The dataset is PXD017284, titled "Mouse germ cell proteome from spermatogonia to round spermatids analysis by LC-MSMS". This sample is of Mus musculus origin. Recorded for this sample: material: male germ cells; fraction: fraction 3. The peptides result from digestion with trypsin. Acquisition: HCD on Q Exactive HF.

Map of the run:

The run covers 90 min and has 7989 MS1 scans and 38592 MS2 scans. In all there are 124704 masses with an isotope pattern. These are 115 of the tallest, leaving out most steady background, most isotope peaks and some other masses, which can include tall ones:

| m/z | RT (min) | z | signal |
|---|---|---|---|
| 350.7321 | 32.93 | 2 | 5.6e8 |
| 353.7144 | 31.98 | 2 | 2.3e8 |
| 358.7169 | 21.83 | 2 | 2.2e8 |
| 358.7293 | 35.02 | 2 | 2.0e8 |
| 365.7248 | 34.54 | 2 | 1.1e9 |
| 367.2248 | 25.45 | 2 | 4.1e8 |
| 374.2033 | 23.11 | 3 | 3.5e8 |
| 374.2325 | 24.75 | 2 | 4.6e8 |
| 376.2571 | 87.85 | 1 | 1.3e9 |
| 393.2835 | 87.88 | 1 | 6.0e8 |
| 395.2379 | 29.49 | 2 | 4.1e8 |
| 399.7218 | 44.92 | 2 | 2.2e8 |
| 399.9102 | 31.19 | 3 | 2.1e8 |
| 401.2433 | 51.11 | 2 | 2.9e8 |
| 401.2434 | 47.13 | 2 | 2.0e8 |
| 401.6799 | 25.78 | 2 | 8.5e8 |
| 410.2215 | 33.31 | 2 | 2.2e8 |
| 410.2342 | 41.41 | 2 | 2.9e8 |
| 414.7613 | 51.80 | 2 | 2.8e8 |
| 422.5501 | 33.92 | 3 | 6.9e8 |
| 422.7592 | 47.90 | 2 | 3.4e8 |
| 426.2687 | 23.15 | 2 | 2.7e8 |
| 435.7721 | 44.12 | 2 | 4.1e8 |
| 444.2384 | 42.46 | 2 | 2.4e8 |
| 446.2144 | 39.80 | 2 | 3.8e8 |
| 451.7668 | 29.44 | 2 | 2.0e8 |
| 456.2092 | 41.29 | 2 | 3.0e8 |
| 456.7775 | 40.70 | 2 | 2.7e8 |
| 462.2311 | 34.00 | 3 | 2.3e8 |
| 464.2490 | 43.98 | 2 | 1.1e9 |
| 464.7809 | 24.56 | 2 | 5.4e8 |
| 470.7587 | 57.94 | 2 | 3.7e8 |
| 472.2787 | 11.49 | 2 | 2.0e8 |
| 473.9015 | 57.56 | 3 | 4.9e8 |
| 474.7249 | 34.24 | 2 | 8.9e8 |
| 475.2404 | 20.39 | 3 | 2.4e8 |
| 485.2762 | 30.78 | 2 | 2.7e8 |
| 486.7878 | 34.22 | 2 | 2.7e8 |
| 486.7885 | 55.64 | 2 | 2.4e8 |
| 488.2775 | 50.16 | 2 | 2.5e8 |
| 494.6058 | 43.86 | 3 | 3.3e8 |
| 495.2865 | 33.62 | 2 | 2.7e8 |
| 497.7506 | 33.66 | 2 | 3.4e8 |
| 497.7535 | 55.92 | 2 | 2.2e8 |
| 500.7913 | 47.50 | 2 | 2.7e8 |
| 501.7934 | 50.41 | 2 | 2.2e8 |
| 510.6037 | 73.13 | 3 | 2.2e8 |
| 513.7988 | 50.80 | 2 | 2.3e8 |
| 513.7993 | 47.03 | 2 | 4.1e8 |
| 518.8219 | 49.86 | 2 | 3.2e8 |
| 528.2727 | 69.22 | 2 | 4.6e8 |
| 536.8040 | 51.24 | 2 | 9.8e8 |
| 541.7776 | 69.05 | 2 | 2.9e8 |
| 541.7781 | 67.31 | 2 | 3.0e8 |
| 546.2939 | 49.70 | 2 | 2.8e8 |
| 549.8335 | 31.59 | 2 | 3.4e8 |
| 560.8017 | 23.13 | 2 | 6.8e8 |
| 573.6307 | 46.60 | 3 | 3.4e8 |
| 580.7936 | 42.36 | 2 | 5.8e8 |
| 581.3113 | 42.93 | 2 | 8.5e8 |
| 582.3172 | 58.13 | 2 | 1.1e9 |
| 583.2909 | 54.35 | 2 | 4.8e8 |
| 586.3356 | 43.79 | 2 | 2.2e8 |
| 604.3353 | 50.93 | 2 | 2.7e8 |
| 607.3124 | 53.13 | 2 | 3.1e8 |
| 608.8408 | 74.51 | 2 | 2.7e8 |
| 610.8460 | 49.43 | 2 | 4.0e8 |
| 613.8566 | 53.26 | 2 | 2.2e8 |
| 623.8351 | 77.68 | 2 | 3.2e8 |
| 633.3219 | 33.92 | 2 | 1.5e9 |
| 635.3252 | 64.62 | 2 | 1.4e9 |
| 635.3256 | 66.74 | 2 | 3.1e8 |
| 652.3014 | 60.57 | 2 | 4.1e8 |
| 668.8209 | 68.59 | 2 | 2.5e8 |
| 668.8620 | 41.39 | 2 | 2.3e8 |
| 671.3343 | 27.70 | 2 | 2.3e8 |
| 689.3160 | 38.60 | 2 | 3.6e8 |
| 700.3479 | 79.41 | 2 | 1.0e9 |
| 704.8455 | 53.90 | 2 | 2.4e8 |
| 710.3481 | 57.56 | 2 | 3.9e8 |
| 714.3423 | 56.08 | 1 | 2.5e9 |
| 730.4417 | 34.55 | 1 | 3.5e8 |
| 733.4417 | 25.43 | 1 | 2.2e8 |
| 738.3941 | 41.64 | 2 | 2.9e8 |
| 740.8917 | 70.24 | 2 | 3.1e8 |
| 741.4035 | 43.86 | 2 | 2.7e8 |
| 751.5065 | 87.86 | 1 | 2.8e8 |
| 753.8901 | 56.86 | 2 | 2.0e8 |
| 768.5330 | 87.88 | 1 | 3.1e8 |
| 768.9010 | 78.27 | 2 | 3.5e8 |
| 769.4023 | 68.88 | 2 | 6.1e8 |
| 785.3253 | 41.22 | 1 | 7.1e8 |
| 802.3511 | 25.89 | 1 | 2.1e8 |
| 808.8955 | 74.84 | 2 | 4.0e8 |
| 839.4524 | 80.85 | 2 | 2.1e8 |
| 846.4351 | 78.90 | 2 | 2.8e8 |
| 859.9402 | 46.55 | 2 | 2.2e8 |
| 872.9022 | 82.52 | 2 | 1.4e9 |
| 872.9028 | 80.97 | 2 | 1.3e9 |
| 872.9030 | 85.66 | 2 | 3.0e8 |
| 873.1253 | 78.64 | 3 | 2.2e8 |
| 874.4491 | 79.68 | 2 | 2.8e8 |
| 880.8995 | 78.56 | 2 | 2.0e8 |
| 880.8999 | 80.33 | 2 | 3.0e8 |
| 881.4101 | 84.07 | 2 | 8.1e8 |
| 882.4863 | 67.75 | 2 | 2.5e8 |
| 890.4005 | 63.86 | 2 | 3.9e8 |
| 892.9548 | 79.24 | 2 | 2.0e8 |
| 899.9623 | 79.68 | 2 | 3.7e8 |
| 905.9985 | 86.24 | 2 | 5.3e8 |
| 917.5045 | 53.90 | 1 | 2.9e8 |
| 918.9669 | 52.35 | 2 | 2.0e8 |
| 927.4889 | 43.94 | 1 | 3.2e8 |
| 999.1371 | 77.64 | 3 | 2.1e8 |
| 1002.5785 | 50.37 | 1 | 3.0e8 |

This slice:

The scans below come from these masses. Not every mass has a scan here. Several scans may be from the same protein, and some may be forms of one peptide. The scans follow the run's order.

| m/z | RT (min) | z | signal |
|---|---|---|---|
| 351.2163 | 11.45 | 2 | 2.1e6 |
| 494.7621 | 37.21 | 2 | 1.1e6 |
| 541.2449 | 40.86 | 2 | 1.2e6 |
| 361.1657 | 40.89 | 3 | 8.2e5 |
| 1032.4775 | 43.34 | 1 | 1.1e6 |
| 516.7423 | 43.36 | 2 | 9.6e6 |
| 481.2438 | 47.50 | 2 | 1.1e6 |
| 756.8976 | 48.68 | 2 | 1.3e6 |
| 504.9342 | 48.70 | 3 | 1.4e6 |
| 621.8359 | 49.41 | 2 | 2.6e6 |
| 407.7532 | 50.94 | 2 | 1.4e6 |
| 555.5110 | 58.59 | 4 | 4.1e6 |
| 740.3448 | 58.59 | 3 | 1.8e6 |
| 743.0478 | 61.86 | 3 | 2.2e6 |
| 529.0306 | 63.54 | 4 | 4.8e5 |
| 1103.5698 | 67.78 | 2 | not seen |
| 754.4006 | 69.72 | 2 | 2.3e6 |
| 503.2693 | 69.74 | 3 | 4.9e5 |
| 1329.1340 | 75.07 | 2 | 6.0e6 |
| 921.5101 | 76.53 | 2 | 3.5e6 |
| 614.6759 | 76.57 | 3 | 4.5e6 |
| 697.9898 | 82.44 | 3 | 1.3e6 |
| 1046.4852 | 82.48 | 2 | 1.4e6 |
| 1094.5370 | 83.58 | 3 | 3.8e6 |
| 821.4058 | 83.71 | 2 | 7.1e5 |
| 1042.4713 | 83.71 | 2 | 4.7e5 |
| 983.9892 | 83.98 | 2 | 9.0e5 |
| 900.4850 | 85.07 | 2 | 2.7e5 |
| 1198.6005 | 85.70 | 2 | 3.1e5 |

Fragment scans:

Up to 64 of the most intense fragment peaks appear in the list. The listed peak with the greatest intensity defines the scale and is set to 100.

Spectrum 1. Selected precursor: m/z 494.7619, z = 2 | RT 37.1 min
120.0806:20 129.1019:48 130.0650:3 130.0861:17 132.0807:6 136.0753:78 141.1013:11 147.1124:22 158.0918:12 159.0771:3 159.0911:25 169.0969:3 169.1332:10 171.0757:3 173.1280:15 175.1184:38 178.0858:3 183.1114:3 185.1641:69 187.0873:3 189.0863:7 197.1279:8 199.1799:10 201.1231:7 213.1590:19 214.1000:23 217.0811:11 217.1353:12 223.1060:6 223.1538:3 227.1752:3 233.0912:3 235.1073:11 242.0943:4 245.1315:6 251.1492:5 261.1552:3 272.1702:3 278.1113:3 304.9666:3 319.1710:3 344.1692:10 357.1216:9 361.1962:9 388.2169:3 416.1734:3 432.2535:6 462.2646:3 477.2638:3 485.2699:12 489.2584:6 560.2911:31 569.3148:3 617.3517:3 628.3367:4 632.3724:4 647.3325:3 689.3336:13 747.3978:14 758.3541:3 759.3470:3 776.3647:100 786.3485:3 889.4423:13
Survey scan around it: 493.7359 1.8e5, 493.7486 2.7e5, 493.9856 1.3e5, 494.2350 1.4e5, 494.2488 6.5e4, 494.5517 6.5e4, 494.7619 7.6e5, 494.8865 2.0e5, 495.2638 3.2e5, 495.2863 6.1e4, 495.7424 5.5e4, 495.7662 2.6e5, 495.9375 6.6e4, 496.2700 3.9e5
Interpretation: VLSEAQWR (near certain, 99%)
Ions assigned:
175.1184	y1 +R
361.1962	y2 +W
489.2584	y3 +Q
560.2911	y4 +A
689.3336	y5 +E
776.3647	y6 +S
889.4423	y7 +L
213.1590	b2 +VL
158.0918	y1-NH3
344.1692	y2-NH3
758.3541	y6-H2O
185.1641	a2
173.1280	internal-LS-CO
183.1114	internal-LS-H2O
189.0863	internal-SE-CO
201.1231	internal-LS
217.0811	internal-SE
416.1734	internal-SEAQ
159.0911	Imm-W

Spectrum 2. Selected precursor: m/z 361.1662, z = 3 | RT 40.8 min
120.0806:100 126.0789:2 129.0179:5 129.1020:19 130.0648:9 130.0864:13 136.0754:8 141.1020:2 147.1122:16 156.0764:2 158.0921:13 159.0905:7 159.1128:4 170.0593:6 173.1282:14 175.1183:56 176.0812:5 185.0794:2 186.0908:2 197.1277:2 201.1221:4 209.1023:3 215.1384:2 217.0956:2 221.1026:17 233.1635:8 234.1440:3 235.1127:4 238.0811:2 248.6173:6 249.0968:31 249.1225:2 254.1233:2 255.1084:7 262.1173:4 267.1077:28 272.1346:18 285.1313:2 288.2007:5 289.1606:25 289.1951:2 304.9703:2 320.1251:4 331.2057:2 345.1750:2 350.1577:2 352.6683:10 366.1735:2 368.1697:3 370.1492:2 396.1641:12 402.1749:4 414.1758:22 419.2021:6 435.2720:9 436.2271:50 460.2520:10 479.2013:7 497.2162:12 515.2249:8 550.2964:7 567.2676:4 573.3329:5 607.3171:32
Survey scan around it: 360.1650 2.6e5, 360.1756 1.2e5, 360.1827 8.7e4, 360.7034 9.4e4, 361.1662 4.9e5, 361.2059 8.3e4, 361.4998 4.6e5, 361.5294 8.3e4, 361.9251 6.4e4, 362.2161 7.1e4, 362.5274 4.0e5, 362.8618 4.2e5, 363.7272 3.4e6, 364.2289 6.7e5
Interpretation: EHFTMFNR (near certain, 99%)
Ions assigned:
175.1183	y1 +R
289.1606	y2 +N
436.2271	y3 +F
567.2676	y4 +M
267.1077	b2 +EH
414.1758	b3 +F
515.2249	b4 +T
158.0921	y1-NH3
272.1346	y2-NH3
419.2021	y3-NH3
249.0968	b2-H2O
396.1641	b3-H2O
497.2162	b4-H2O
249.1225	internal-FT
262.1173	internal-FN
285.1313	internal-HF
120.0806	Imm-F

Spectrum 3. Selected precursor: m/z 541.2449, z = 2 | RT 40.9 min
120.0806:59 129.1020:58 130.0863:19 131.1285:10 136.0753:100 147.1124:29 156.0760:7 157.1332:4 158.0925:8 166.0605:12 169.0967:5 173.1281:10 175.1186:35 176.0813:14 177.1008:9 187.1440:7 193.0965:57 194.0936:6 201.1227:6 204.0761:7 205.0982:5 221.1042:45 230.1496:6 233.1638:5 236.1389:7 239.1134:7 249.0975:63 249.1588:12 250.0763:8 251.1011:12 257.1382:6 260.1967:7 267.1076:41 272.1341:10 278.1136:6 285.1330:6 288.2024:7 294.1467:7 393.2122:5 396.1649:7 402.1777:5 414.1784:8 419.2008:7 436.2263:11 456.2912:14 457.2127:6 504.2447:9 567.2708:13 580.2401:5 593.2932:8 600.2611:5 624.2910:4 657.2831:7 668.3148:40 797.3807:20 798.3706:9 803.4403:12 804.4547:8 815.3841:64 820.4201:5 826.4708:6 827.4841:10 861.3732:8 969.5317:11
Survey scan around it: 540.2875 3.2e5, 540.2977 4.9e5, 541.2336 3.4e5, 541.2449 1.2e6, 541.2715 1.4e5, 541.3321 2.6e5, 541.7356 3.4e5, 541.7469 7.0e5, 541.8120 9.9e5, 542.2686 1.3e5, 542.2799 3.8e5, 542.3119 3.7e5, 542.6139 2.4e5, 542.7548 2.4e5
Same neutral mass as scan 2, in a different charge state and at about the same time. Shared peaks include that scan's b2, b3, y1, y3 and y4.
Interpretation: EHFTMFNR (near certain, 99%)
Ions assigned:
175.1186	y1 +R
436.2263	y3 +FN
567.2708	y4 +M
668.3148	y5 +T
815.3841	y6 +F
267.1076	b2 +EH
414.1784	b3 +F
158.0925	y1-NH3
272.1341	y2-NH3
419.2008	y3-NH3
797.3807	y6-H2O
249.0975	b2-H2O
396.1649	b3-H2O
239.1134	a2
120.0806	Imm-F

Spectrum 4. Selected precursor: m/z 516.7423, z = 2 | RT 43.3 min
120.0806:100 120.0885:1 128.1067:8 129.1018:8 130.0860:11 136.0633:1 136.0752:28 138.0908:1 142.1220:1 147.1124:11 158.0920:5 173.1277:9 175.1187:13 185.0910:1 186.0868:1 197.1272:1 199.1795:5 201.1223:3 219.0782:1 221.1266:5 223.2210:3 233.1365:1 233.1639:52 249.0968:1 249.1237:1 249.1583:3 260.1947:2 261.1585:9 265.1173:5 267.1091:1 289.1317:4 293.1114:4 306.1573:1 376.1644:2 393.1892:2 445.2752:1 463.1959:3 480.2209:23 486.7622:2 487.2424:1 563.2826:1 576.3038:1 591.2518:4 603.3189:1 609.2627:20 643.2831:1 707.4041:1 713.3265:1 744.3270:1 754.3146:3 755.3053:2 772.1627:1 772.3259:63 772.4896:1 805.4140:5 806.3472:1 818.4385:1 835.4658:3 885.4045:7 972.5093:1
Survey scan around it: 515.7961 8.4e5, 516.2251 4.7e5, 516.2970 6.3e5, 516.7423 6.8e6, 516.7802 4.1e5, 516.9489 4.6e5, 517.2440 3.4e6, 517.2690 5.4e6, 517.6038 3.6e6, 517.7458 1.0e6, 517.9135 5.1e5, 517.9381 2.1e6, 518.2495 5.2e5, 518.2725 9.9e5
Interpretation: FLYESSMR (near certain, 99%)
Ions assigned:
175.1187	y1 +R
306.1573	y2 +M
393.1892	y3 +S
480.2209	y4 +S
609.2627	y5 +E
772.3259	y6 +Y
885.4045	y7 +L
261.1585	b2 +FL
158.0920	y1-NH3
289.1317	y2-NH3
376.1644	y3-NH3
463.1959	y4-NH3
591.2518	y5-H2O
754.3146	y6-H2O
755.3053	y6-NH3
233.1639	a2
219.0782	internal-SM
265.1173	internal-YE-CO
293.1114	internal-YE
120.0806	Imm-F
136.0752	Imm-Y

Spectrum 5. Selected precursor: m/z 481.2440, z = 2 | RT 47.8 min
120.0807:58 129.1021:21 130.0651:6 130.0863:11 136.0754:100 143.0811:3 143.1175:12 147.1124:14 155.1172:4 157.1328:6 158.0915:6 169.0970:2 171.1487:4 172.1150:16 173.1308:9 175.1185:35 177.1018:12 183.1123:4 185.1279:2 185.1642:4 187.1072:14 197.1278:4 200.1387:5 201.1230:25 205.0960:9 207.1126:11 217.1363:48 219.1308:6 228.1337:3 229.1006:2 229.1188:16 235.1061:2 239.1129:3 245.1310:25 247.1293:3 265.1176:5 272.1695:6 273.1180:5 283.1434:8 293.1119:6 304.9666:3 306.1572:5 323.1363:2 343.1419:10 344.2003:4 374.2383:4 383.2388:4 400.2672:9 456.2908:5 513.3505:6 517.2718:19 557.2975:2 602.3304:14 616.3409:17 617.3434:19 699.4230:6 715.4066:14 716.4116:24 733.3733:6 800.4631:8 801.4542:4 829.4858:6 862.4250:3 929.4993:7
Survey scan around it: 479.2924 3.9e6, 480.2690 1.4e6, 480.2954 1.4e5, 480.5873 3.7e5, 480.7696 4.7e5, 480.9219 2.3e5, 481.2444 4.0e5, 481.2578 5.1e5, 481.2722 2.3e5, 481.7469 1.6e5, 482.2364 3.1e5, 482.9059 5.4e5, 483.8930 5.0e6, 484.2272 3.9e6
Interpretation: VEMPMNLK (very likely, 90%)
Ions assigned:
147.1124	y1 +K
374.2383	y3 +NL
602.3304	y5 +PM
733.3733	y6 +M
862.4250	y7 +E
229.1188	b2 +VE
129.1021	y1-H2O
130.0863	y1-NH3
201.1230	a2

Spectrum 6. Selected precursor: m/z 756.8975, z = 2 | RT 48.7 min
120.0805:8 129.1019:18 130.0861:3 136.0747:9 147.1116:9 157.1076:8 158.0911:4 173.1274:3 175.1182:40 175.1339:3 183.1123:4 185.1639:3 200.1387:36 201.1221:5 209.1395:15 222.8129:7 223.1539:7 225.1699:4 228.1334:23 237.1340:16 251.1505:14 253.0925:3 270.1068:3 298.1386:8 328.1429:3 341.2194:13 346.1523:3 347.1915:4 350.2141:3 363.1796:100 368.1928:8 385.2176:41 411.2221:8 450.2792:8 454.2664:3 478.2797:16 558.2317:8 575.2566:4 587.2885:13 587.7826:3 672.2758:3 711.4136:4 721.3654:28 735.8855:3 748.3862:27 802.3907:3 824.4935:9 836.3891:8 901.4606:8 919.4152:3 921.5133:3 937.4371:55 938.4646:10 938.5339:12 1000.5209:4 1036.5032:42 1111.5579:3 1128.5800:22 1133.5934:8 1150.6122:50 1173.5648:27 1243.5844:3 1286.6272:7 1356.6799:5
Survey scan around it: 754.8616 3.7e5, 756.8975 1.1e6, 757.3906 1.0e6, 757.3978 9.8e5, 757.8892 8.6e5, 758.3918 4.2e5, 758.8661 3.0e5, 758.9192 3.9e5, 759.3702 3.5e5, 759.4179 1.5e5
Interpretation: RLDQVVLNPDGMR (near certain, 99%)
Ions assigned:
175.1182	y1 +R
363.1796	y3 +GM
575.2566	y5 +PD
802.3907	y7 +LN
901.4606	y8 +V
1000.5209	y9 +V
1128.5800	y10 +Q
1356.6799	y12 +LD
385.2176	b3 +RLD
711.4136	b6 +QVV
824.4935	b7 +L
938.5339	b8 +N
1150.6122	b10 +PD
157.1076	y1-H2O
158.0911	y1-NH3
346.1523	y3-NH3
558.2317	y5-NH3
672.2758	y6-NH3
1111.5579	y10-NH3
368.1928	b3-NH3
921.5133	b8-NH3
1133.5934	b10-NH3
748.3862	p-NH3^2+
270.1068	internal-PDG
Looks chimeric with: NLLHVTDTGVGMTR, charge 2, m/z 757.39; its peaks: b2 228.1334, b3 341.2194, y7 721.3654, y8 836.3891, y9 937.4371, y10 1036.5032, y11 1173.5648

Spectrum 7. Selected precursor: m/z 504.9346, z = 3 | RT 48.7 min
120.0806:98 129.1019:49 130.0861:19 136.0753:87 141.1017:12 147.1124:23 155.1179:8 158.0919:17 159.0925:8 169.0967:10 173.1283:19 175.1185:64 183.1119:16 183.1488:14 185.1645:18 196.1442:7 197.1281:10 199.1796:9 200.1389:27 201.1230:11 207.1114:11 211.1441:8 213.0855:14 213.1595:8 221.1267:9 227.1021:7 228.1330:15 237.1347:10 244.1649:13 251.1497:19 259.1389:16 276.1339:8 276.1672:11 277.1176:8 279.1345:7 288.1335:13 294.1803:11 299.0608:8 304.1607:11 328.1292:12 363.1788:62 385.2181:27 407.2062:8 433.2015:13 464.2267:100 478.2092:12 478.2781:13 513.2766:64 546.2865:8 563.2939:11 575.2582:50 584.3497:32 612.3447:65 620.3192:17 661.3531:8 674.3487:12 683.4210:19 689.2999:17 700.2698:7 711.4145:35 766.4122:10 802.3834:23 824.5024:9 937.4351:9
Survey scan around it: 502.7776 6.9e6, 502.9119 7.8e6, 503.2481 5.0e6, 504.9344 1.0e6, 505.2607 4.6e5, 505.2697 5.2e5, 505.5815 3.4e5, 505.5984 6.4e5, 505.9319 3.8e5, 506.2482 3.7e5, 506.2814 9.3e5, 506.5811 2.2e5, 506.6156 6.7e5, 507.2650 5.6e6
The same neutral mass as scan 6, in a different charge state and at about the same time. Shared peaks include that scan's b3, b6, b7, y1, y3, y5 and y7.
Interpretation: RLDQVVLNPDGMR (near certain, 99%)
Ions assigned:
175.1185	y1 +R
363.1788	y3 +GM
478.2092	y4 +D
575.2582	y5 +P
288.1335	y5^2+
689.2999	y6 +N
802.3834	y7 +L
385.2181	b3 +RLD
513.2766	b4 +Q
612.3447	b5 +V
711.4145	b6 +V
824.5024	b7 +L
158.0919	y1-NH3
584.3497	a5
683.4210	a6
Looks chimeric with: NLLHVTDTGVGMTR, charge 3, m/z 505.26; its peaks: b2 228.1330, y2 276.1672, y3 407.2062, y4 464.2267, b4 478.2781, y5 563.2939, y6 620.3192, y9 937.4351

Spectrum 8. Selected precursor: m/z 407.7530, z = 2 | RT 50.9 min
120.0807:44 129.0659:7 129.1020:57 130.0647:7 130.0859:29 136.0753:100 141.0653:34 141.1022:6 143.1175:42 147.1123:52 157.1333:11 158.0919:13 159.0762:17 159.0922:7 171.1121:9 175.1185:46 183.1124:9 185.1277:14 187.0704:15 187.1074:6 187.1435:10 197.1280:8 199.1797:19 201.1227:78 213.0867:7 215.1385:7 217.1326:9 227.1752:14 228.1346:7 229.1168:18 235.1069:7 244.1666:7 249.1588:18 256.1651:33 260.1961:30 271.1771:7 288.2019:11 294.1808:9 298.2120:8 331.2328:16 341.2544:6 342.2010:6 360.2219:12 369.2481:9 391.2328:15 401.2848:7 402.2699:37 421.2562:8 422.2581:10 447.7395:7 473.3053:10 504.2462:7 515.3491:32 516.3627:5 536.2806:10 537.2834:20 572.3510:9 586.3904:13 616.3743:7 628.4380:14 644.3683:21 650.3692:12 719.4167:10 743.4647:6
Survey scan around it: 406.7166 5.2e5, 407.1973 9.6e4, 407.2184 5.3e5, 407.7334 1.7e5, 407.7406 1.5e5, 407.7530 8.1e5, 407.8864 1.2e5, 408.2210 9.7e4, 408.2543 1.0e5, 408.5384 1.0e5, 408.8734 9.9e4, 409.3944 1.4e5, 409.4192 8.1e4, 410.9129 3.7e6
Interpretation: ADIIAALK (near certain, 99%)
Ions assigned:
147.1123	y1 +K
260.1961	y2 +L
331.2328	y3 +A
402.2699	y4 +A
515.3491	y5 +I
628.4380	y6 +I
743.4647	y7 +D
187.0704	b2 +AD
129.1020	y1-H2O
130.0859	y1-NH3
159.0762	a2
256.1651	internal-IAA
298.2120	internal-IIA
342.2010	internal-DII
369.2481	internal-IIAA

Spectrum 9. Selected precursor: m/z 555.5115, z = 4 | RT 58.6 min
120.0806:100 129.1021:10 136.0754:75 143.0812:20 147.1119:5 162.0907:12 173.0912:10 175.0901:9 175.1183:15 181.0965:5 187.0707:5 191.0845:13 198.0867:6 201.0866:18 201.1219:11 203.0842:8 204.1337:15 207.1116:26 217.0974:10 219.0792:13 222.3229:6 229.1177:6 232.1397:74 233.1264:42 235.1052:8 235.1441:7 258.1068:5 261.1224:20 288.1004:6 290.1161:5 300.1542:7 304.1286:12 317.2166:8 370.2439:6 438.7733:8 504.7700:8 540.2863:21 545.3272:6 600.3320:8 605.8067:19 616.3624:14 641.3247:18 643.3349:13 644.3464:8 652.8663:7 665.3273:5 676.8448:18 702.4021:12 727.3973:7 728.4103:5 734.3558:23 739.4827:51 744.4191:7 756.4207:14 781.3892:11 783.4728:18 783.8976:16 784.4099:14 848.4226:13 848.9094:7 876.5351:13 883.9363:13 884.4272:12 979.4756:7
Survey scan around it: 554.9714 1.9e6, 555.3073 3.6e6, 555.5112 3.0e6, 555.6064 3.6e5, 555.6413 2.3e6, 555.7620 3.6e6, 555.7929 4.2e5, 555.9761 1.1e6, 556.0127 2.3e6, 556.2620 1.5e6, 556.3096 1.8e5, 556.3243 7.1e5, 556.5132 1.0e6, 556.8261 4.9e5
Interpretation: FSSMAEVDAAMAARPHSIDGR (near certain, 99%)
Ions assigned:
175.1183	y1 +R
232.1397	y2 +G
781.3892	y7
504.7700	y9^2+ +AR
540.2863	y10^2+ +A
605.8067	y11^2+ +M
641.3247	y12^2+ +A
676.8448	y13^2+ +A
734.3558	y14^2+ +D
783.8976	y15^2+ +V
848.4226	y16^2+ +E
883.9363	y17^2+ +A
235.1052	b2 +FS
217.0974	b2-H2O
304.1286	b3-H2O
207.1116	a2
143.0812	internal-AA
173.0912	internal-AE-CO
175.0901	internal-MA-CO
187.0707	internal-DA
191.0845	internal-SM-CO
201.0866	internal-AE
201.1219	internal-SI
203.0842	internal-MA
219.0792	internal-SM
229.1177	internal-EV
258.1068	internal-DAA
290.1161	internal-SMA
300.1542	internal-AEV
120.0806	Imm-F

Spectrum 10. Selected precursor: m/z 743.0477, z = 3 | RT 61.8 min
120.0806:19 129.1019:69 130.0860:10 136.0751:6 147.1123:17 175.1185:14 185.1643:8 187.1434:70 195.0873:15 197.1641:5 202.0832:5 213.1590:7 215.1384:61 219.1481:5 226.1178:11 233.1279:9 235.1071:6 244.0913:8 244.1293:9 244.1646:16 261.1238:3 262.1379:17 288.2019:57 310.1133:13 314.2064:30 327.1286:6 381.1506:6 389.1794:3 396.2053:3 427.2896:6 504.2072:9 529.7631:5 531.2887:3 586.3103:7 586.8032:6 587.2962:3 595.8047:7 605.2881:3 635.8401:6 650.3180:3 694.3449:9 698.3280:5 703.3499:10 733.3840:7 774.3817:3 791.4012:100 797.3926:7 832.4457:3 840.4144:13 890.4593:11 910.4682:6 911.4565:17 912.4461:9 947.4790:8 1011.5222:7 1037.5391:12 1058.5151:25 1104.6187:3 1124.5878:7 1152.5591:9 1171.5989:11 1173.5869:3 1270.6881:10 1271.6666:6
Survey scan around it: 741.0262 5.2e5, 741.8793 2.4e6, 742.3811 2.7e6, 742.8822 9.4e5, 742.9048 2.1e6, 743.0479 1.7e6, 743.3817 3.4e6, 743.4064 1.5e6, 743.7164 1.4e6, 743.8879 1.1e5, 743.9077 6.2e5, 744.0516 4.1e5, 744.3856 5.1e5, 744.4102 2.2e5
Interpretation: KINETFVDKDFVPYQDIR (near certain, 99%)
Ions assigned:
175.1185	y1 +R
288.2019	y2 +I
531.2887	y4 +QD
694.3449	y5 +Y
791.4012	y6 +P
396.2053	y6^2+
890.4593	y7 +V
1037.5391	y8 +F
1152.5591	y9 +D
586.3103	b5
733.3840	b6 +F
832.4457	b7 +V
947.4790	b8 +D
595.8047	b10^2+ +KD
774.3817	y6-NH3
1173.5869	b10-NH3
586.8032	b10-H2O^2+
587.2962	b10-NH3^2+
840.4144	b14-NH3^2+
389.1794	internal-PYQ
504.2072	internal-PYQD
120.0806	Imm-F
136.0751	Imm-Y

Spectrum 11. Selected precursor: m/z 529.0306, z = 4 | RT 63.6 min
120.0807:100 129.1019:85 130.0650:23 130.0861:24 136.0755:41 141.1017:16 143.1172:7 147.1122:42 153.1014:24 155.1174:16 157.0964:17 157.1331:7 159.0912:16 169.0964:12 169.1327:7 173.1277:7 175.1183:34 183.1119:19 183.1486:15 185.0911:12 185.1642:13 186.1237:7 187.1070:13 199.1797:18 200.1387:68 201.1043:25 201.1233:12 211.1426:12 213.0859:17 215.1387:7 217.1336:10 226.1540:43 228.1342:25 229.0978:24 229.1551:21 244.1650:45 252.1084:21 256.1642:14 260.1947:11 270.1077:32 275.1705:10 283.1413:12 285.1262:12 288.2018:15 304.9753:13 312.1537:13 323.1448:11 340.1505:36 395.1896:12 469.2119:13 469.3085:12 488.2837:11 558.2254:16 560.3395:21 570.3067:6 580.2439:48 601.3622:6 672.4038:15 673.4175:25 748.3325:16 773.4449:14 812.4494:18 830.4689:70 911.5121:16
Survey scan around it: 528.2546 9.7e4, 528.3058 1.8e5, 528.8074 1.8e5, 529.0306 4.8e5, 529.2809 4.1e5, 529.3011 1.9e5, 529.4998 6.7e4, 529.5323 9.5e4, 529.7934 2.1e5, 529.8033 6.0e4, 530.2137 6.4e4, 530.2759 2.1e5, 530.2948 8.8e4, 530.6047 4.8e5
Interpretation: NHAEQPAILPMVDDLPKPK (near certain, 99%)
Ions assigned:
147.1122	y1 +K
244.1650	y2 +P
469.3085	y4 +PK
812.4494	y7 +DDL
911.5121	y8 +V
570.3067	y10^2+ +PM
252.1084	b2 +NH
323.1448	b3 +A
580.2439	b5 +EQ
748.3325	b7 +PA
129.1019	y1-H2O
130.0861	y1-NH3
226.1540	y2-H2O
Looks chimeric with: NLGTALAELR, charge 2, m/z 529.30; its peaks: y1 175.1183, b2 228.1342, y2 288.2018, y4 488.2837, y5 601.3622, y6 672.4038, y7 773.4449, y8 830.4689

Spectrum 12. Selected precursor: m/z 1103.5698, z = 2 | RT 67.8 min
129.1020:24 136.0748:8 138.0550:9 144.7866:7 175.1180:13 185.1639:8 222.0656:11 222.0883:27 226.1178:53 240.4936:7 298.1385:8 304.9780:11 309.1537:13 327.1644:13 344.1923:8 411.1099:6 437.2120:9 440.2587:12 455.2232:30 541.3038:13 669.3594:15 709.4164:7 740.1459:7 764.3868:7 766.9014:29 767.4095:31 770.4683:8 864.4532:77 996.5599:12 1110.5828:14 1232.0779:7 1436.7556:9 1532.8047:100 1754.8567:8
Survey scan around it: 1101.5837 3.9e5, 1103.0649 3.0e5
Interpretation: AFPQTQPPVEFVPPETPPAR at M+1 (very likely, 90%)
Ions assigned:
175.1180	y1 +R
440.2587	y4 +PPA
541.3038	y5 +T
767.4095	y7 +PE
864.4532	y8 +P
1110.5828	y10 +FV
1532.8047	y14
766.9014	y14^2+
226.1178	internal-PQ
309.1537	internal-PQT-H2O
327.1644	internal-PQT
344.1923	internal-FVP
455.2232	internal-PQTQ
669.3594	internal-PPVEFV

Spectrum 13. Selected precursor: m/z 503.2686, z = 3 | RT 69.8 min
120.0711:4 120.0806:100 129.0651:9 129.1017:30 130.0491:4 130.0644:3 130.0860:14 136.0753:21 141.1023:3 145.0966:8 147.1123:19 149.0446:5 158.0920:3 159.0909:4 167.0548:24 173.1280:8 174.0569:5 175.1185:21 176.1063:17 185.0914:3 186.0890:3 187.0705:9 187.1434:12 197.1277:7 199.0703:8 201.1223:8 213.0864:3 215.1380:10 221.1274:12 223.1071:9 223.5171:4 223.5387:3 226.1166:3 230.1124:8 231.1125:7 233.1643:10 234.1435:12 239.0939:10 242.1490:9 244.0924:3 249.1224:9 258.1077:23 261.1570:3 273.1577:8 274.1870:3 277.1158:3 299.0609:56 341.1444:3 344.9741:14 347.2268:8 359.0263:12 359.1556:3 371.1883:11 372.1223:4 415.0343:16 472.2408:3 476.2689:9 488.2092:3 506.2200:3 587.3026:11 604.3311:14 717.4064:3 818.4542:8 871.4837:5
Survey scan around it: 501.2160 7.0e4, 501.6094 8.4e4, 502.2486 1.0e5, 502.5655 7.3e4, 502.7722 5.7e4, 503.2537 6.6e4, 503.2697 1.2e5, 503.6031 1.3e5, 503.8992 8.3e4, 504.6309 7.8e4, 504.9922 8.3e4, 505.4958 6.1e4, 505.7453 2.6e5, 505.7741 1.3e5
Interpretation: FTAGEIATIQELSK (near certain, 99%)
Ions assigned:
147.1123	y1 +K
234.1435	y2 +S
347.2268	y3 +L
476.2689	y4 +E
604.3311	y5 +Q
717.4064	y6 +I
818.4542	y7 +T
249.1224	b2 +FT
506.2200	b5 +AGE
129.1017	y1-H2O
130.0860	y1-NH3
587.3026	y5-NH3
871.4837	y8-H2O
231.1125	b2-H2O
488.2092	b5-H2O
221.1274	a2
230.1124	internal-TAG
258.1077	internal-AGE
359.1556	internal-TAGE
371.1883	internal-IQE
472.2408	internal-TIQE
120.0806	Imm-F

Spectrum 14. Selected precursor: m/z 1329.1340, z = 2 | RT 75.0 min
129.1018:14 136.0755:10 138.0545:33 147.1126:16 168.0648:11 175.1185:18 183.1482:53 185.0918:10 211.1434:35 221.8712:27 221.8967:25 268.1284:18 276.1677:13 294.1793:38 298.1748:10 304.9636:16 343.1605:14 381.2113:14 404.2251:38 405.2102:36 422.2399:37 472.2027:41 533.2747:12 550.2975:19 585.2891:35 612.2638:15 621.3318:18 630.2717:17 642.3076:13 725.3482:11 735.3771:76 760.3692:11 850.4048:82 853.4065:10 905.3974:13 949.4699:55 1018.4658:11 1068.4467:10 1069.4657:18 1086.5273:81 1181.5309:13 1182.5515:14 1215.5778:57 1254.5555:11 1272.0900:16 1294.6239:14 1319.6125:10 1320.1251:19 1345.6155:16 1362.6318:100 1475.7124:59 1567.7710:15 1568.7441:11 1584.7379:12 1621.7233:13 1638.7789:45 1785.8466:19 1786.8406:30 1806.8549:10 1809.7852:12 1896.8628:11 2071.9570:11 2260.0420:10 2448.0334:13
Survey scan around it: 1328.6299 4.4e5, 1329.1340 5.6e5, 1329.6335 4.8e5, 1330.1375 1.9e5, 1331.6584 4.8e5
Interpretation: LPSTGEGTQFYLFEHVDNAQQFK at M+1 (near certain, 99%)
Ions assigned:
147.1126	y1 +K
294.1793	y2 +F
422.2399	y3 +Q
550.2975	y4 +Q
621.3318	y5 +A
735.3771	y6 +N
850.4048	y7 +D
949.4699	y8 +V
1086.5273	y9 +H
1215.5778	y10 +E
1362.6318	y11 +F
1475.7124	y12 +L
1638.7789	y13 +Y
1785.8466	y14 +F
2071.9570	y17 +GTQ
1272.0900	y22^2+
211.1434	b2 +LP
298.1748	b3 +S
585.2891	b6 +TGE
642.3076	b7 +G
1018.4658	b10 +TQF
1181.5309	b11 +Y
1294.6239	b12 +L
1806.8549	b16
129.1018	y1-H2O
276.1677	y2-H2O
404.2251	y3-H2O
405.2102	y3-NH3
533.2747	y4-NH3
1345.6155	y11-NH3
1896.8628	y15-NH3
381.2113	b4-H2O
725.3482	b8-H2O
853.4065	b9-H2O
183.1482	a2
1319.6125	p-H2O^2+
1320.1251	p-NH3^2+
185.0918	internal-PS
343.1605	internal-PSTG
472.2027	internal-PSTGE
136.0755	Imm-Y
1786.8406	y14 iso1

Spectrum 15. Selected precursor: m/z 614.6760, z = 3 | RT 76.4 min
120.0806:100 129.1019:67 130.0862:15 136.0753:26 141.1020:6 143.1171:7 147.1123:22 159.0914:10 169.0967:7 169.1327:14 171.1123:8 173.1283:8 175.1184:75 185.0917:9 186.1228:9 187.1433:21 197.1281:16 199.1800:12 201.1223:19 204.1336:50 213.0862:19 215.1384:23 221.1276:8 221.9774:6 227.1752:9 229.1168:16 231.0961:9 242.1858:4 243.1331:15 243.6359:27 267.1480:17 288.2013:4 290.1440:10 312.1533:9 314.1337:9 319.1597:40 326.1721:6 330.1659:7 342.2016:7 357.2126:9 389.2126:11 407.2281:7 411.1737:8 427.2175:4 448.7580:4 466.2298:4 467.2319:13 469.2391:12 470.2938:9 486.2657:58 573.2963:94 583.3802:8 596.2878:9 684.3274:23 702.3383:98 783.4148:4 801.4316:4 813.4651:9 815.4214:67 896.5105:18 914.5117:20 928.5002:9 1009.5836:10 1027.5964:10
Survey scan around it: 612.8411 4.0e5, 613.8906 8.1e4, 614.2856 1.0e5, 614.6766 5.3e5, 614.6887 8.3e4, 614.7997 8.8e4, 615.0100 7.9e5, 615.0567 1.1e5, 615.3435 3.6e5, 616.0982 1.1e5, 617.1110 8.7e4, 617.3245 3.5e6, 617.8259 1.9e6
Interpretation: LKDLLTETLLESPVDR (near certain, 99%)
Ions assigned:
175.1184	y1 +R
290.1440	y2 +D
389.2126	y3 +V
486.2657	y4 +P
243.6359	y4^2+
573.2963	y5 +S
702.3383	y6 +E
815.4214	y7 +L
928.5002	y8 +L
242.1858	b2 +LK
357.2126	b3 +D
470.2938	b4 +L
583.3802	b5 +L
813.4651	b7 +TE
914.5117	b8 +T
1027.5964	b9 +L
469.2391	y4-NH3
684.3274	y6-H2O
896.5105	b8-H2O
448.7580	b8-H2O^2+
1009.5836	b9-H2O
169.1327	internal-PV-CO
185.0917	internal-SP
187.1433	internal-LT-CO
197.1281	internal-PV
199.1800	internal-LL-CO
201.1223	internal-DL-CO
213.0862	internal-TE-H2O
215.1384	internal-LT
227.1752	internal-LL
229.1168	internal-DL
231.0961	internal-TE
243.1331	internal-LE
312.1533	internal-PVD
314.1337	internal-ESP
330.1659	internal-LES
342.2016	internal-DLL
427.2175	internal-LESP

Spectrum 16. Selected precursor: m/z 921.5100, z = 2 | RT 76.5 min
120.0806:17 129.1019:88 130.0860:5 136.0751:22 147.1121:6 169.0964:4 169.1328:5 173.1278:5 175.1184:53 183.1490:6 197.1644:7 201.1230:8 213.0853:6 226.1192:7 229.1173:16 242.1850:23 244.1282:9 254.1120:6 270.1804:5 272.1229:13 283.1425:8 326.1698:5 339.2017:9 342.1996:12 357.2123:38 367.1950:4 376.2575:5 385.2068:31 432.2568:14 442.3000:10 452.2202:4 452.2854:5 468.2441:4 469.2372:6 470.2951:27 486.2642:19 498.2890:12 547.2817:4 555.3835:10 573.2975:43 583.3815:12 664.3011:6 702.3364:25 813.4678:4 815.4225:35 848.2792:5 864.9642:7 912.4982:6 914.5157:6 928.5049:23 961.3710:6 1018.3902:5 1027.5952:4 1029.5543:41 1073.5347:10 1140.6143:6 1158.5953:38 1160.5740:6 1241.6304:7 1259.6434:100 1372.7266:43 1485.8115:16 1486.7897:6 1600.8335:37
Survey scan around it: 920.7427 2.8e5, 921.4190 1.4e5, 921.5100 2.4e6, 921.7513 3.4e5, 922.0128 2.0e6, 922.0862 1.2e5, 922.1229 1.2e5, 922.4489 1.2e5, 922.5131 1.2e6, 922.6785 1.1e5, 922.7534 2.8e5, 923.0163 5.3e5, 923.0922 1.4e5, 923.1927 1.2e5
The same neutral mass as scan 15, at another charge and at about the same time. The peaks in common include scan 15's b8, b9, y1, y4, y5, y6, y7 and y8.
Interpretation: LKDLLTETLLESPVDR (near certain, 99%)
Ions assigned:
175.1184	y1 +R
486.2642	y4 +PVD
573.2975	y5 +S
702.3364	y6 +E
815.4225	y7 +L
928.5049	y8 +L
1029.5543	y9 +T
1158.5953	y10 +E
1259.6434	y11 +T
1372.7266	y12 +L
1485.8115	y13 +L
1600.8335	y14 +D
864.9642	y15^2+ +K
242.1850	b2 +LK
357.2123	b3 +D
470.2951	b4 +L
583.3815	b5 +L
813.4678	b7 +TE
914.5157	b8 +T
1027.5952	b9 +L
469.2372	y4-NH3
1241.6304	y11-H2O
339.2017	b3-H2O
452.2854	b4-H2O
442.3000	a4
555.3835	a5
912.4982	p-H2O^2+
201.1230	internal-DL-CO
229.1173	internal-DL
244.1282	internal-KD
342.1996	internal-DLL

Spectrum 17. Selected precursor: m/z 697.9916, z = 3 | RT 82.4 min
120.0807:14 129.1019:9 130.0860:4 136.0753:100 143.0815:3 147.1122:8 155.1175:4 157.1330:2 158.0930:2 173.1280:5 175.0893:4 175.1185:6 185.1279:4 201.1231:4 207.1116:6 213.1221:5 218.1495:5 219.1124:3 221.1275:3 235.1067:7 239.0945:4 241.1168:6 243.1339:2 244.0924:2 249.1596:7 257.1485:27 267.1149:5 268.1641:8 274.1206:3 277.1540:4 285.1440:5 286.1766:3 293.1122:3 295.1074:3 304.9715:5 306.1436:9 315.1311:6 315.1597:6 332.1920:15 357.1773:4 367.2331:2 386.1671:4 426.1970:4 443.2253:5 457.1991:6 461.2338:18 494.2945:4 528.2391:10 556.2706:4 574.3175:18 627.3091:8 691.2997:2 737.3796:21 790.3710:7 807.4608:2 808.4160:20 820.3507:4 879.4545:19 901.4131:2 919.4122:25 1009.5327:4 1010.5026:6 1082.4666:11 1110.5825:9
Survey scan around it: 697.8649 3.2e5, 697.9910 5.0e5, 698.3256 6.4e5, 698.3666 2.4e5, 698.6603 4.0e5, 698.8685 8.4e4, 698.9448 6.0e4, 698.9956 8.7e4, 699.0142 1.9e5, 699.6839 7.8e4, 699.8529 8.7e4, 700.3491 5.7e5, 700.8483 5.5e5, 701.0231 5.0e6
Interpretation: VN[Deamidated]AQAAAYEYMAAYIENAK (very likely, 90%)
Ions assigned:
147.1122	y1 +K
218.1495	y2 +A
332.1920	y3 +N
461.2338	y4 +E
574.3175	y5 +I
737.3796	y6 +Y
808.4160	y7 +A
879.4545	y8 +A
1010.5026	y9 +M
556.2706	b6
627.3091	b7 +A
790.3710	b8 +Y
919.4122	b9 +E
1082.4666	b10 +Y
129.1019	y1-H2O
130.0860	y1-NH3
201.1231	y2-NH3
443.2253	y4-H2O
143.0815	internal-AA
207.1116	internal-AY-CO
235.1067	internal-AY
243.1339	internal-IE
244.0924	internal-EN
249.1596	internal-YI-CO
267.1149	internal-YM-CO
274.1206	internal-MAA
277.1540	internal-YI
293.1122	internal-YE
295.1074	internal-YM
306.1436	internal-AAY
315.1311	internal-N[Deamidated]AQ
357.1773	internal-IEN
386.1671	internal-N[Deamidated]AQA
136.0753	Imm-Y

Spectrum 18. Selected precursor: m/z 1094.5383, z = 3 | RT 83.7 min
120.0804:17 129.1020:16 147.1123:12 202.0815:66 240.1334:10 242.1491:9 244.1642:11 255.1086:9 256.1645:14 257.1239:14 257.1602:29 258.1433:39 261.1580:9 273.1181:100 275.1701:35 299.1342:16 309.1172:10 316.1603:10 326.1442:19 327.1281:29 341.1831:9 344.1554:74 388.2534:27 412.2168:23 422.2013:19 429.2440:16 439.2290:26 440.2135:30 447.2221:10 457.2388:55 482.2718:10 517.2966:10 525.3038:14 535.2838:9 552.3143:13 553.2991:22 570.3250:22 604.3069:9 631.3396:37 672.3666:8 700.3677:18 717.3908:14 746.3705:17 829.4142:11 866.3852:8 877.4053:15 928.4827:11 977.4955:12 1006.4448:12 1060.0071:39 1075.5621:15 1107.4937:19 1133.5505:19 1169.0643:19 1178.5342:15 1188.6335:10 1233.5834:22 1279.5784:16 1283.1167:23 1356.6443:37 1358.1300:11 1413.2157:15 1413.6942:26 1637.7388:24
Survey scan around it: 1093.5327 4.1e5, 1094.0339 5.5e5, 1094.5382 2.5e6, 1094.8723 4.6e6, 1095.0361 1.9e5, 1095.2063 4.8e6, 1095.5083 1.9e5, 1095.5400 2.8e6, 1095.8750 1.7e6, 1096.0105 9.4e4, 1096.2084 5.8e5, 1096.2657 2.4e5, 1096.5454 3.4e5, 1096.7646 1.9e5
Interpretation: SNAALLFVEAFPIRDPNFTATEMDNEIQK (near certain, 99%)
Ions assigned:
147.1123	y1 +K
275.1701	y2 +Q
388.2534	y3 +I
517.2966	y4 +E
631.3396	y5 +N
746.3705	y6 +D
877.4053	y7 +M
1006.4448	y8 +E
1107.4937	y9 +T
1178.5342	y10 +A
1279.5784	y11 +T
1637.7388	y14 +PNF
1060.0071	y18^2+
1133.5505	y19^2+ +F
1169.0643	y20^2+ +A
1233.5834	y21^2+ +E
1283.1167	y22^2+ +V
1356.6443	y23^2+ +F
202.0815	b2 +SN
273.1181	b3 +A
344.1554	b4 +A
457.2388	b5 +L
570.3250	b6 +L
717.3908	b7 +F
928.4827	b17^2+
129.1020	y1-H2O
257.1602	y2-H2O
258.1433	y2-NH3
255.1086	b3-H2O
326.1442	b4-H2O
327.1281	b4-NH3
439.2290	b5-H2O
440.2135	b5-NH3
552.3143	b6-H2O
553.2991	b6-NH3
700.3677	b7-NH3
316.1603	a4
429.2440	a5
242.1491	internal-IQ
256.1645	internal-AAL
257.1239	internal-NAA
261.1580	internal-LF
447.2221	internal-FVEA
482.2718	internal-PIRD
120.0804	Imm-F

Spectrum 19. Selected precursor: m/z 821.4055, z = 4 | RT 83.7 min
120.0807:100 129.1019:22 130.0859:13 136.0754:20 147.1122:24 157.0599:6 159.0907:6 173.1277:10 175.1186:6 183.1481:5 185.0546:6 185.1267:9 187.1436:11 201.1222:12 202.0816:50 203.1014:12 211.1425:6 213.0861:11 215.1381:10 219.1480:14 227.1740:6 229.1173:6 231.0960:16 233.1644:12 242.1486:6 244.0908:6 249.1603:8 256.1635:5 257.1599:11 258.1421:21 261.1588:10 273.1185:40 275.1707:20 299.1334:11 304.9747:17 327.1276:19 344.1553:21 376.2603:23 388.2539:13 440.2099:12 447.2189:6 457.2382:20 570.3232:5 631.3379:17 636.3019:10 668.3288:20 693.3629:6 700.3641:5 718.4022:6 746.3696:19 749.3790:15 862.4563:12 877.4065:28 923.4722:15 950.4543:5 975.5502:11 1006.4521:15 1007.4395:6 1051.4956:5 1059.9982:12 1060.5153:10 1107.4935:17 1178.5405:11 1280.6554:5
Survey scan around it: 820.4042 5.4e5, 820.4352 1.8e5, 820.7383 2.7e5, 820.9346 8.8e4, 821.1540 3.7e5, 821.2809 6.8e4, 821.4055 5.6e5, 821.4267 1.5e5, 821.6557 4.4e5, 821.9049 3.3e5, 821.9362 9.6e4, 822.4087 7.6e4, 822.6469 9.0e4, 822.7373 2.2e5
Interpretation: SNAALLFVEAFPIRDPNFTATEMDNEIQK at M+1 (near certain, 98%)
Ions assigned:
147.1122	y1 +K
275.1707	y2 +Q
388.2539	y3 +I
631.3379	y5 +NE
746.3696	y6 +D
877.4065	y7 +M
1006.4521	y8 +E
1107.4935	y9 +T
1178.5405	y10 +A
1059.9982	y18^2+
202.0816	b2 +SN
273.1185	b3 +A
344.1553	b4 +A
457.2382	b5 +L
570.3232	b6 +L
129.1019	y1-H2O
130.0859	y1-NH3
257.1599	y2-H2O
258.1421	y2-NH3
1051.4956	y18-NH3^2+
185.0546	b2-NH3
327.1276	b4-NH3
440.2099	b5-NH3
700.3641	b7-NH3
862.4563	b16-H2O^2+
183.1481	internal-PI-CO
185.1267	internal-AL
201.1222	internal-VE-CO
203.1014	internal-TE-CO
211.1425	internal-PI
213.0861	internal-DP
227.1740	internal-LL
229.1173	internal-VE
231.0960	internal-TE
233.1644	internal-LF-CO
242.1486	internal-IQ
244.0908	internal-NE
256.1635	internal-AAL
261.1588	internal-LF
447.2189	internal-FVEA
693.3629	internal-PIRDPN
120.0807	Imm-F

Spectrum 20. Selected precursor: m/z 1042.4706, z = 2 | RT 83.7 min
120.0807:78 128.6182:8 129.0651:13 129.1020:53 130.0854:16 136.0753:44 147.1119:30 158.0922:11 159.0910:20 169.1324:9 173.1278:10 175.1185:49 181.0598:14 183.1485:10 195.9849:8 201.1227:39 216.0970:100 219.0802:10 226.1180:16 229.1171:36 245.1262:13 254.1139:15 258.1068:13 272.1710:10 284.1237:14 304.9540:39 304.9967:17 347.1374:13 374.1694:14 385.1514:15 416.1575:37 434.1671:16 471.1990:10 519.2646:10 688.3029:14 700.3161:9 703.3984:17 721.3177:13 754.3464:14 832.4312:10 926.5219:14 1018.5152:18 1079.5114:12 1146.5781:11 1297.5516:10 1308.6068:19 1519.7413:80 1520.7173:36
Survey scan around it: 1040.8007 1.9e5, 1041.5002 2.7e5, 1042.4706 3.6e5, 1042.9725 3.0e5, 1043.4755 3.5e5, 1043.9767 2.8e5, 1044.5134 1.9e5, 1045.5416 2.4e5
Interpretation: SQMSMPFEQWEALADSVK (near certain, 99%)
Ions assigned:
147.1119	y1 +K
703.3984	y7
832.4312	y8 +E
1018.5152	y9 +W
1146.5781	y10 +Q
1519.7413	y13 +PFE
216.0970	b2 +SQ
347.1374	b3 +M
434.1671	b4 +S
129.1020	y1-H2O
130.0854	y1-NH3
416.1575	b4-H2O
219.0802	internal-MS
245.1262	internal-PF
258.1068	internal-EQ
374.1694	internal-PFE
688.3029	internal-PFEQW
120.0807	Imm-F
159.0910	Imm-W

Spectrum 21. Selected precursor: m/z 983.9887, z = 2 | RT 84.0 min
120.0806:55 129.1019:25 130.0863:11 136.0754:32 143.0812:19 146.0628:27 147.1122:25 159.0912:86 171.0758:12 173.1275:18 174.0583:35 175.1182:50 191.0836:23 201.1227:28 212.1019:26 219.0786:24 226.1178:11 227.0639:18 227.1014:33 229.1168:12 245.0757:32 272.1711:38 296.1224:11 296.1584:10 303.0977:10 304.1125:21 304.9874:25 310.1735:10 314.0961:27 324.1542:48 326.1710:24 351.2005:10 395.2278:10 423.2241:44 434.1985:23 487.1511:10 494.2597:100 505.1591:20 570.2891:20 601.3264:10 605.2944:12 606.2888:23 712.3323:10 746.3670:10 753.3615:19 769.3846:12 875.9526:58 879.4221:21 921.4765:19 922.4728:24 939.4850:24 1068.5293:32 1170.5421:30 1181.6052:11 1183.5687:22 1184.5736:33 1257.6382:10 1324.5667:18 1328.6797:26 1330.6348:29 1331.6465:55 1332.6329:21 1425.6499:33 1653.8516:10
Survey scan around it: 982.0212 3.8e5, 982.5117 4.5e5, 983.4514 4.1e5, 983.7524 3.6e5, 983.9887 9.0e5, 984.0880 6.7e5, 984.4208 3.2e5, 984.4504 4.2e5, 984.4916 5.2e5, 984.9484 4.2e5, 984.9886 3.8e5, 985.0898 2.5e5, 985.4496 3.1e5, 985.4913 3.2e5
Interpretation: ESPPEVFIEGIFQPSYK (near certain, 99%)
Ions assigned:
147.1122	y1 +K
310.1735	y2 +Y
494.2597	y4 +PS
769.3846	y6 +FQ
939.4850	y8 +GI
1068.5293	y9 +E
1181.6052	y10 +I
1328.6797	y11 +F
1653.8516	y14 +PEV
875.9526	y15^2+ +P
129.1019	y1-H2O
130.0863	y1-NH3
605.2944	y5-NH3
921.4765	y8-H2O
922.4728	y8-NH3
296.1224	b3-H2O
324.1542	internal-PPE
326.1710	internal-PEV
423.2241	internal-PPEV
570.2891	internal-PPEVF
120.0806	Imm-F
136.0754	Imm-Y

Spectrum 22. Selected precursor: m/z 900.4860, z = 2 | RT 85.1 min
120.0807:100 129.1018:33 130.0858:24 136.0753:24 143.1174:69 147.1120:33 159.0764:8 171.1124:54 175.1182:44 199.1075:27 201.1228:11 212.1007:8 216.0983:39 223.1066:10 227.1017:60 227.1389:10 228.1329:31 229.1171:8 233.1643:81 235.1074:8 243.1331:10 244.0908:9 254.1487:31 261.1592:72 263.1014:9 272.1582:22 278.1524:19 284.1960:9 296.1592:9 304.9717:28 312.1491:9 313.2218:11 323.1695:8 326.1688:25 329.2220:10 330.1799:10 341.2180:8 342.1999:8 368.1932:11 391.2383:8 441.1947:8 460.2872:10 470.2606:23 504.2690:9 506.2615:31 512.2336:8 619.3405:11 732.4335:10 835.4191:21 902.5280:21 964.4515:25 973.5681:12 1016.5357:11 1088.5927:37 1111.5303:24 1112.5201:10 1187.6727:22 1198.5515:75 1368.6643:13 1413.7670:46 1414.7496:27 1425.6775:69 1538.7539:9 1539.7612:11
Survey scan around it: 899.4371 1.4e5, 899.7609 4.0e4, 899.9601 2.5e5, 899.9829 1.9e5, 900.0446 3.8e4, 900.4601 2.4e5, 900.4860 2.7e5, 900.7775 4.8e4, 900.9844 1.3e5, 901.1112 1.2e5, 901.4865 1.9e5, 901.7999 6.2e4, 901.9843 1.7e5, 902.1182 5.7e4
Interpretation: GLTNPEVDAGLLIDIMK at M+1 (near certain, 99%)
Ions assigned:
147.1120	y1 +K
278.1524	y2 +M
391.2383	y3 +I
506.2615	y4 +D
619.3405	y5 +I
732.4335	y6 +L
902.5280	y8 +GL
973.5681	y9 +A
1088.5927	y10 +D
1187.6727	y11 +V
1413.7670	y13 +PE
171.1124	b2 +GL
272.1582	b3 +T
129.1018	y1-H2O
130.0858	y1-NH3
254.1487	b3-H2O
368.1932	b4-H2O
143.1174	a2
244.0908	internal-DAG
284.1960	internal-GLL
326.1688	internal-PEV
342.1999	internal-LID
441.1947	internal-PEVD
512.2336	internal-PEVDA

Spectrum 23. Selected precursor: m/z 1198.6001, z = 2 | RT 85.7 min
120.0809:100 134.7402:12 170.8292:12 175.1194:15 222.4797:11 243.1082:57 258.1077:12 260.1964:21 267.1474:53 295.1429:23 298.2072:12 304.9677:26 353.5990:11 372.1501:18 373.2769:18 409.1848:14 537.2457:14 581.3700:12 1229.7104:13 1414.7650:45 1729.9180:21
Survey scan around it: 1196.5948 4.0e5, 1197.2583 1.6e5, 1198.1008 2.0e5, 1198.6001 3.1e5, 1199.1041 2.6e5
Interpretation: FFNQESDINADDLSEALLLIK at M+1 (very likely, 90%)
Ions assigned:
260.1964	y2 +IK
373.2769	y3 +L
1229.7104	y11
1414.7650	y13 +NA
1729.9180	y16 +SDI
295.1429	b2 +FF
409.1848	b3 +N
537.2457	b4 +Q
267.1474	a2
243.1082	internal-NQ
258.1077	internal-QE
372.1501	internal-NQE
120.0809	Imm-F

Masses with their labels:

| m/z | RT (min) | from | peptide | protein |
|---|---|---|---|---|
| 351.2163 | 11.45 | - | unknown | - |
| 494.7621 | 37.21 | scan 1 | VLSEAQWR | Zfyve26 |
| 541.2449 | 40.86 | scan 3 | EHFTMFNR | Zfyve26 |
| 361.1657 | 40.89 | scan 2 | EHFTMFNR | Zfyve26 |
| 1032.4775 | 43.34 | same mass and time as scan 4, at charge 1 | FLYESSMR | Ncapg2 |
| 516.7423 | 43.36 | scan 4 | FLYESSMR | Ncapg2 |
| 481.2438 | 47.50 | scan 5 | VEMPMNLK | Crybg3 |
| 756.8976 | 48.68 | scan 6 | RLDQVVLNPDGMR | Zfyve26 |
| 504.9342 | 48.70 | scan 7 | RLDQVVLNPDGMR | Zfyve26 |
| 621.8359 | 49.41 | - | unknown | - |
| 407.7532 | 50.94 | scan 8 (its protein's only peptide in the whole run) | ADIIAALK | Tmem260 (rests on one peptide) |
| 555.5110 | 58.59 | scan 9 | FSSMAEVDAAMAARPHSIDGR | Hnrnpa2b1 |
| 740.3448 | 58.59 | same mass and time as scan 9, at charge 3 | FSSMAEVDAAMAARPHSIDGR | Hnrnpa2b1 |
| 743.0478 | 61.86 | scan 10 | KINETFVDKDFVPYQDIR | Ppil4 |
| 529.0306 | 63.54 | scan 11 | NHAEQPAILPMVDDLPKPK | Crybg3 |
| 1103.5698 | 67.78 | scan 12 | AFPQTQPPVEFVPPETPPAR at M+1 | Zfyve26 |
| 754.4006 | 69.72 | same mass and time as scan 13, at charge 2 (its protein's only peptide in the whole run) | FTAGEIATIQELSK | Iftap (rests on one peptide) |
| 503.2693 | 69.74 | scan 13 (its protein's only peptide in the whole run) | FTAGEIATIQELSK | Iftap (rests on one peptide) |
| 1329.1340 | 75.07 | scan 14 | LPSTGEGTQFYLFEHVDNAQQFK at M+1 | Hmox2 |
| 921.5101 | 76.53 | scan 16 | LKDLLTETLLESPVDR | Ncapg2 |
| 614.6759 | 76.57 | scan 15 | LKDLLTETLLESPVDR | Ncapg2 |
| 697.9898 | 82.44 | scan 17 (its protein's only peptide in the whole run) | VN[Deamidated]AQAAAYEYMAAYIENAK | Cops5 (rests on one peptide) |
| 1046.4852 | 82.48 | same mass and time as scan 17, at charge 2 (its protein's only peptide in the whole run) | VN[Deamidated]AQAAAYEYMAAYIENAK | Cops5 (rests on one peptide) |
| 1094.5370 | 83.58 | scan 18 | SNAALLFVEAFPIRDPNFTATEMDNEIQK | Ncapg2 |
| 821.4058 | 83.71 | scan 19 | SNAALLFVEAFPIRDPNFTATEMDNEIQK at M+1 | Ncapg2 |
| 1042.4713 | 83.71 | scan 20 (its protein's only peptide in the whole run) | SQMSMPFEQWEALADSVK | Dnajc12 (rests on one peptide) |
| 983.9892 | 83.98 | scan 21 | ESPPEVFIEGIFQPSYK | Zfyve26 |
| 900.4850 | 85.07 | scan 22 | GLTNPEVDAGLLIDIMK at M+1 | Zfyve26 |
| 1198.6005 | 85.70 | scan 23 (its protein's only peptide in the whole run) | FFNQESDINADDLSEALLLIK at M+1 | Rpgrip1l (rests on one peptide) |

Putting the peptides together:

- Scans 1, 2, 3, 6, 7, 12, 21 and 22: 6 peptides of Zinc finger FYVE domain-containing protein 26 (Zfyve26, Q5DU37). These scans cover residues 722-729, 1000-1012, 1777-1796, 1814-1821, 1954-1970 and 2187-2203 of its 2529 residues.
- Scans 4, 15, 16, 18 and 19: 3 peptides of Condensin-2 complex subunit G2 (Ncapg2, Q6DFV1). These scans cover residues 54-69, 347-375 and 1123-1130 of its 1138 residues.
- Scans 5 and 11: 2 peptides of Beta-gamma crystallin domain containing 3 (Crybg3, A0A338P6N4). These scans cover residues 81-99 and 2453-2460 of its 2952 residues.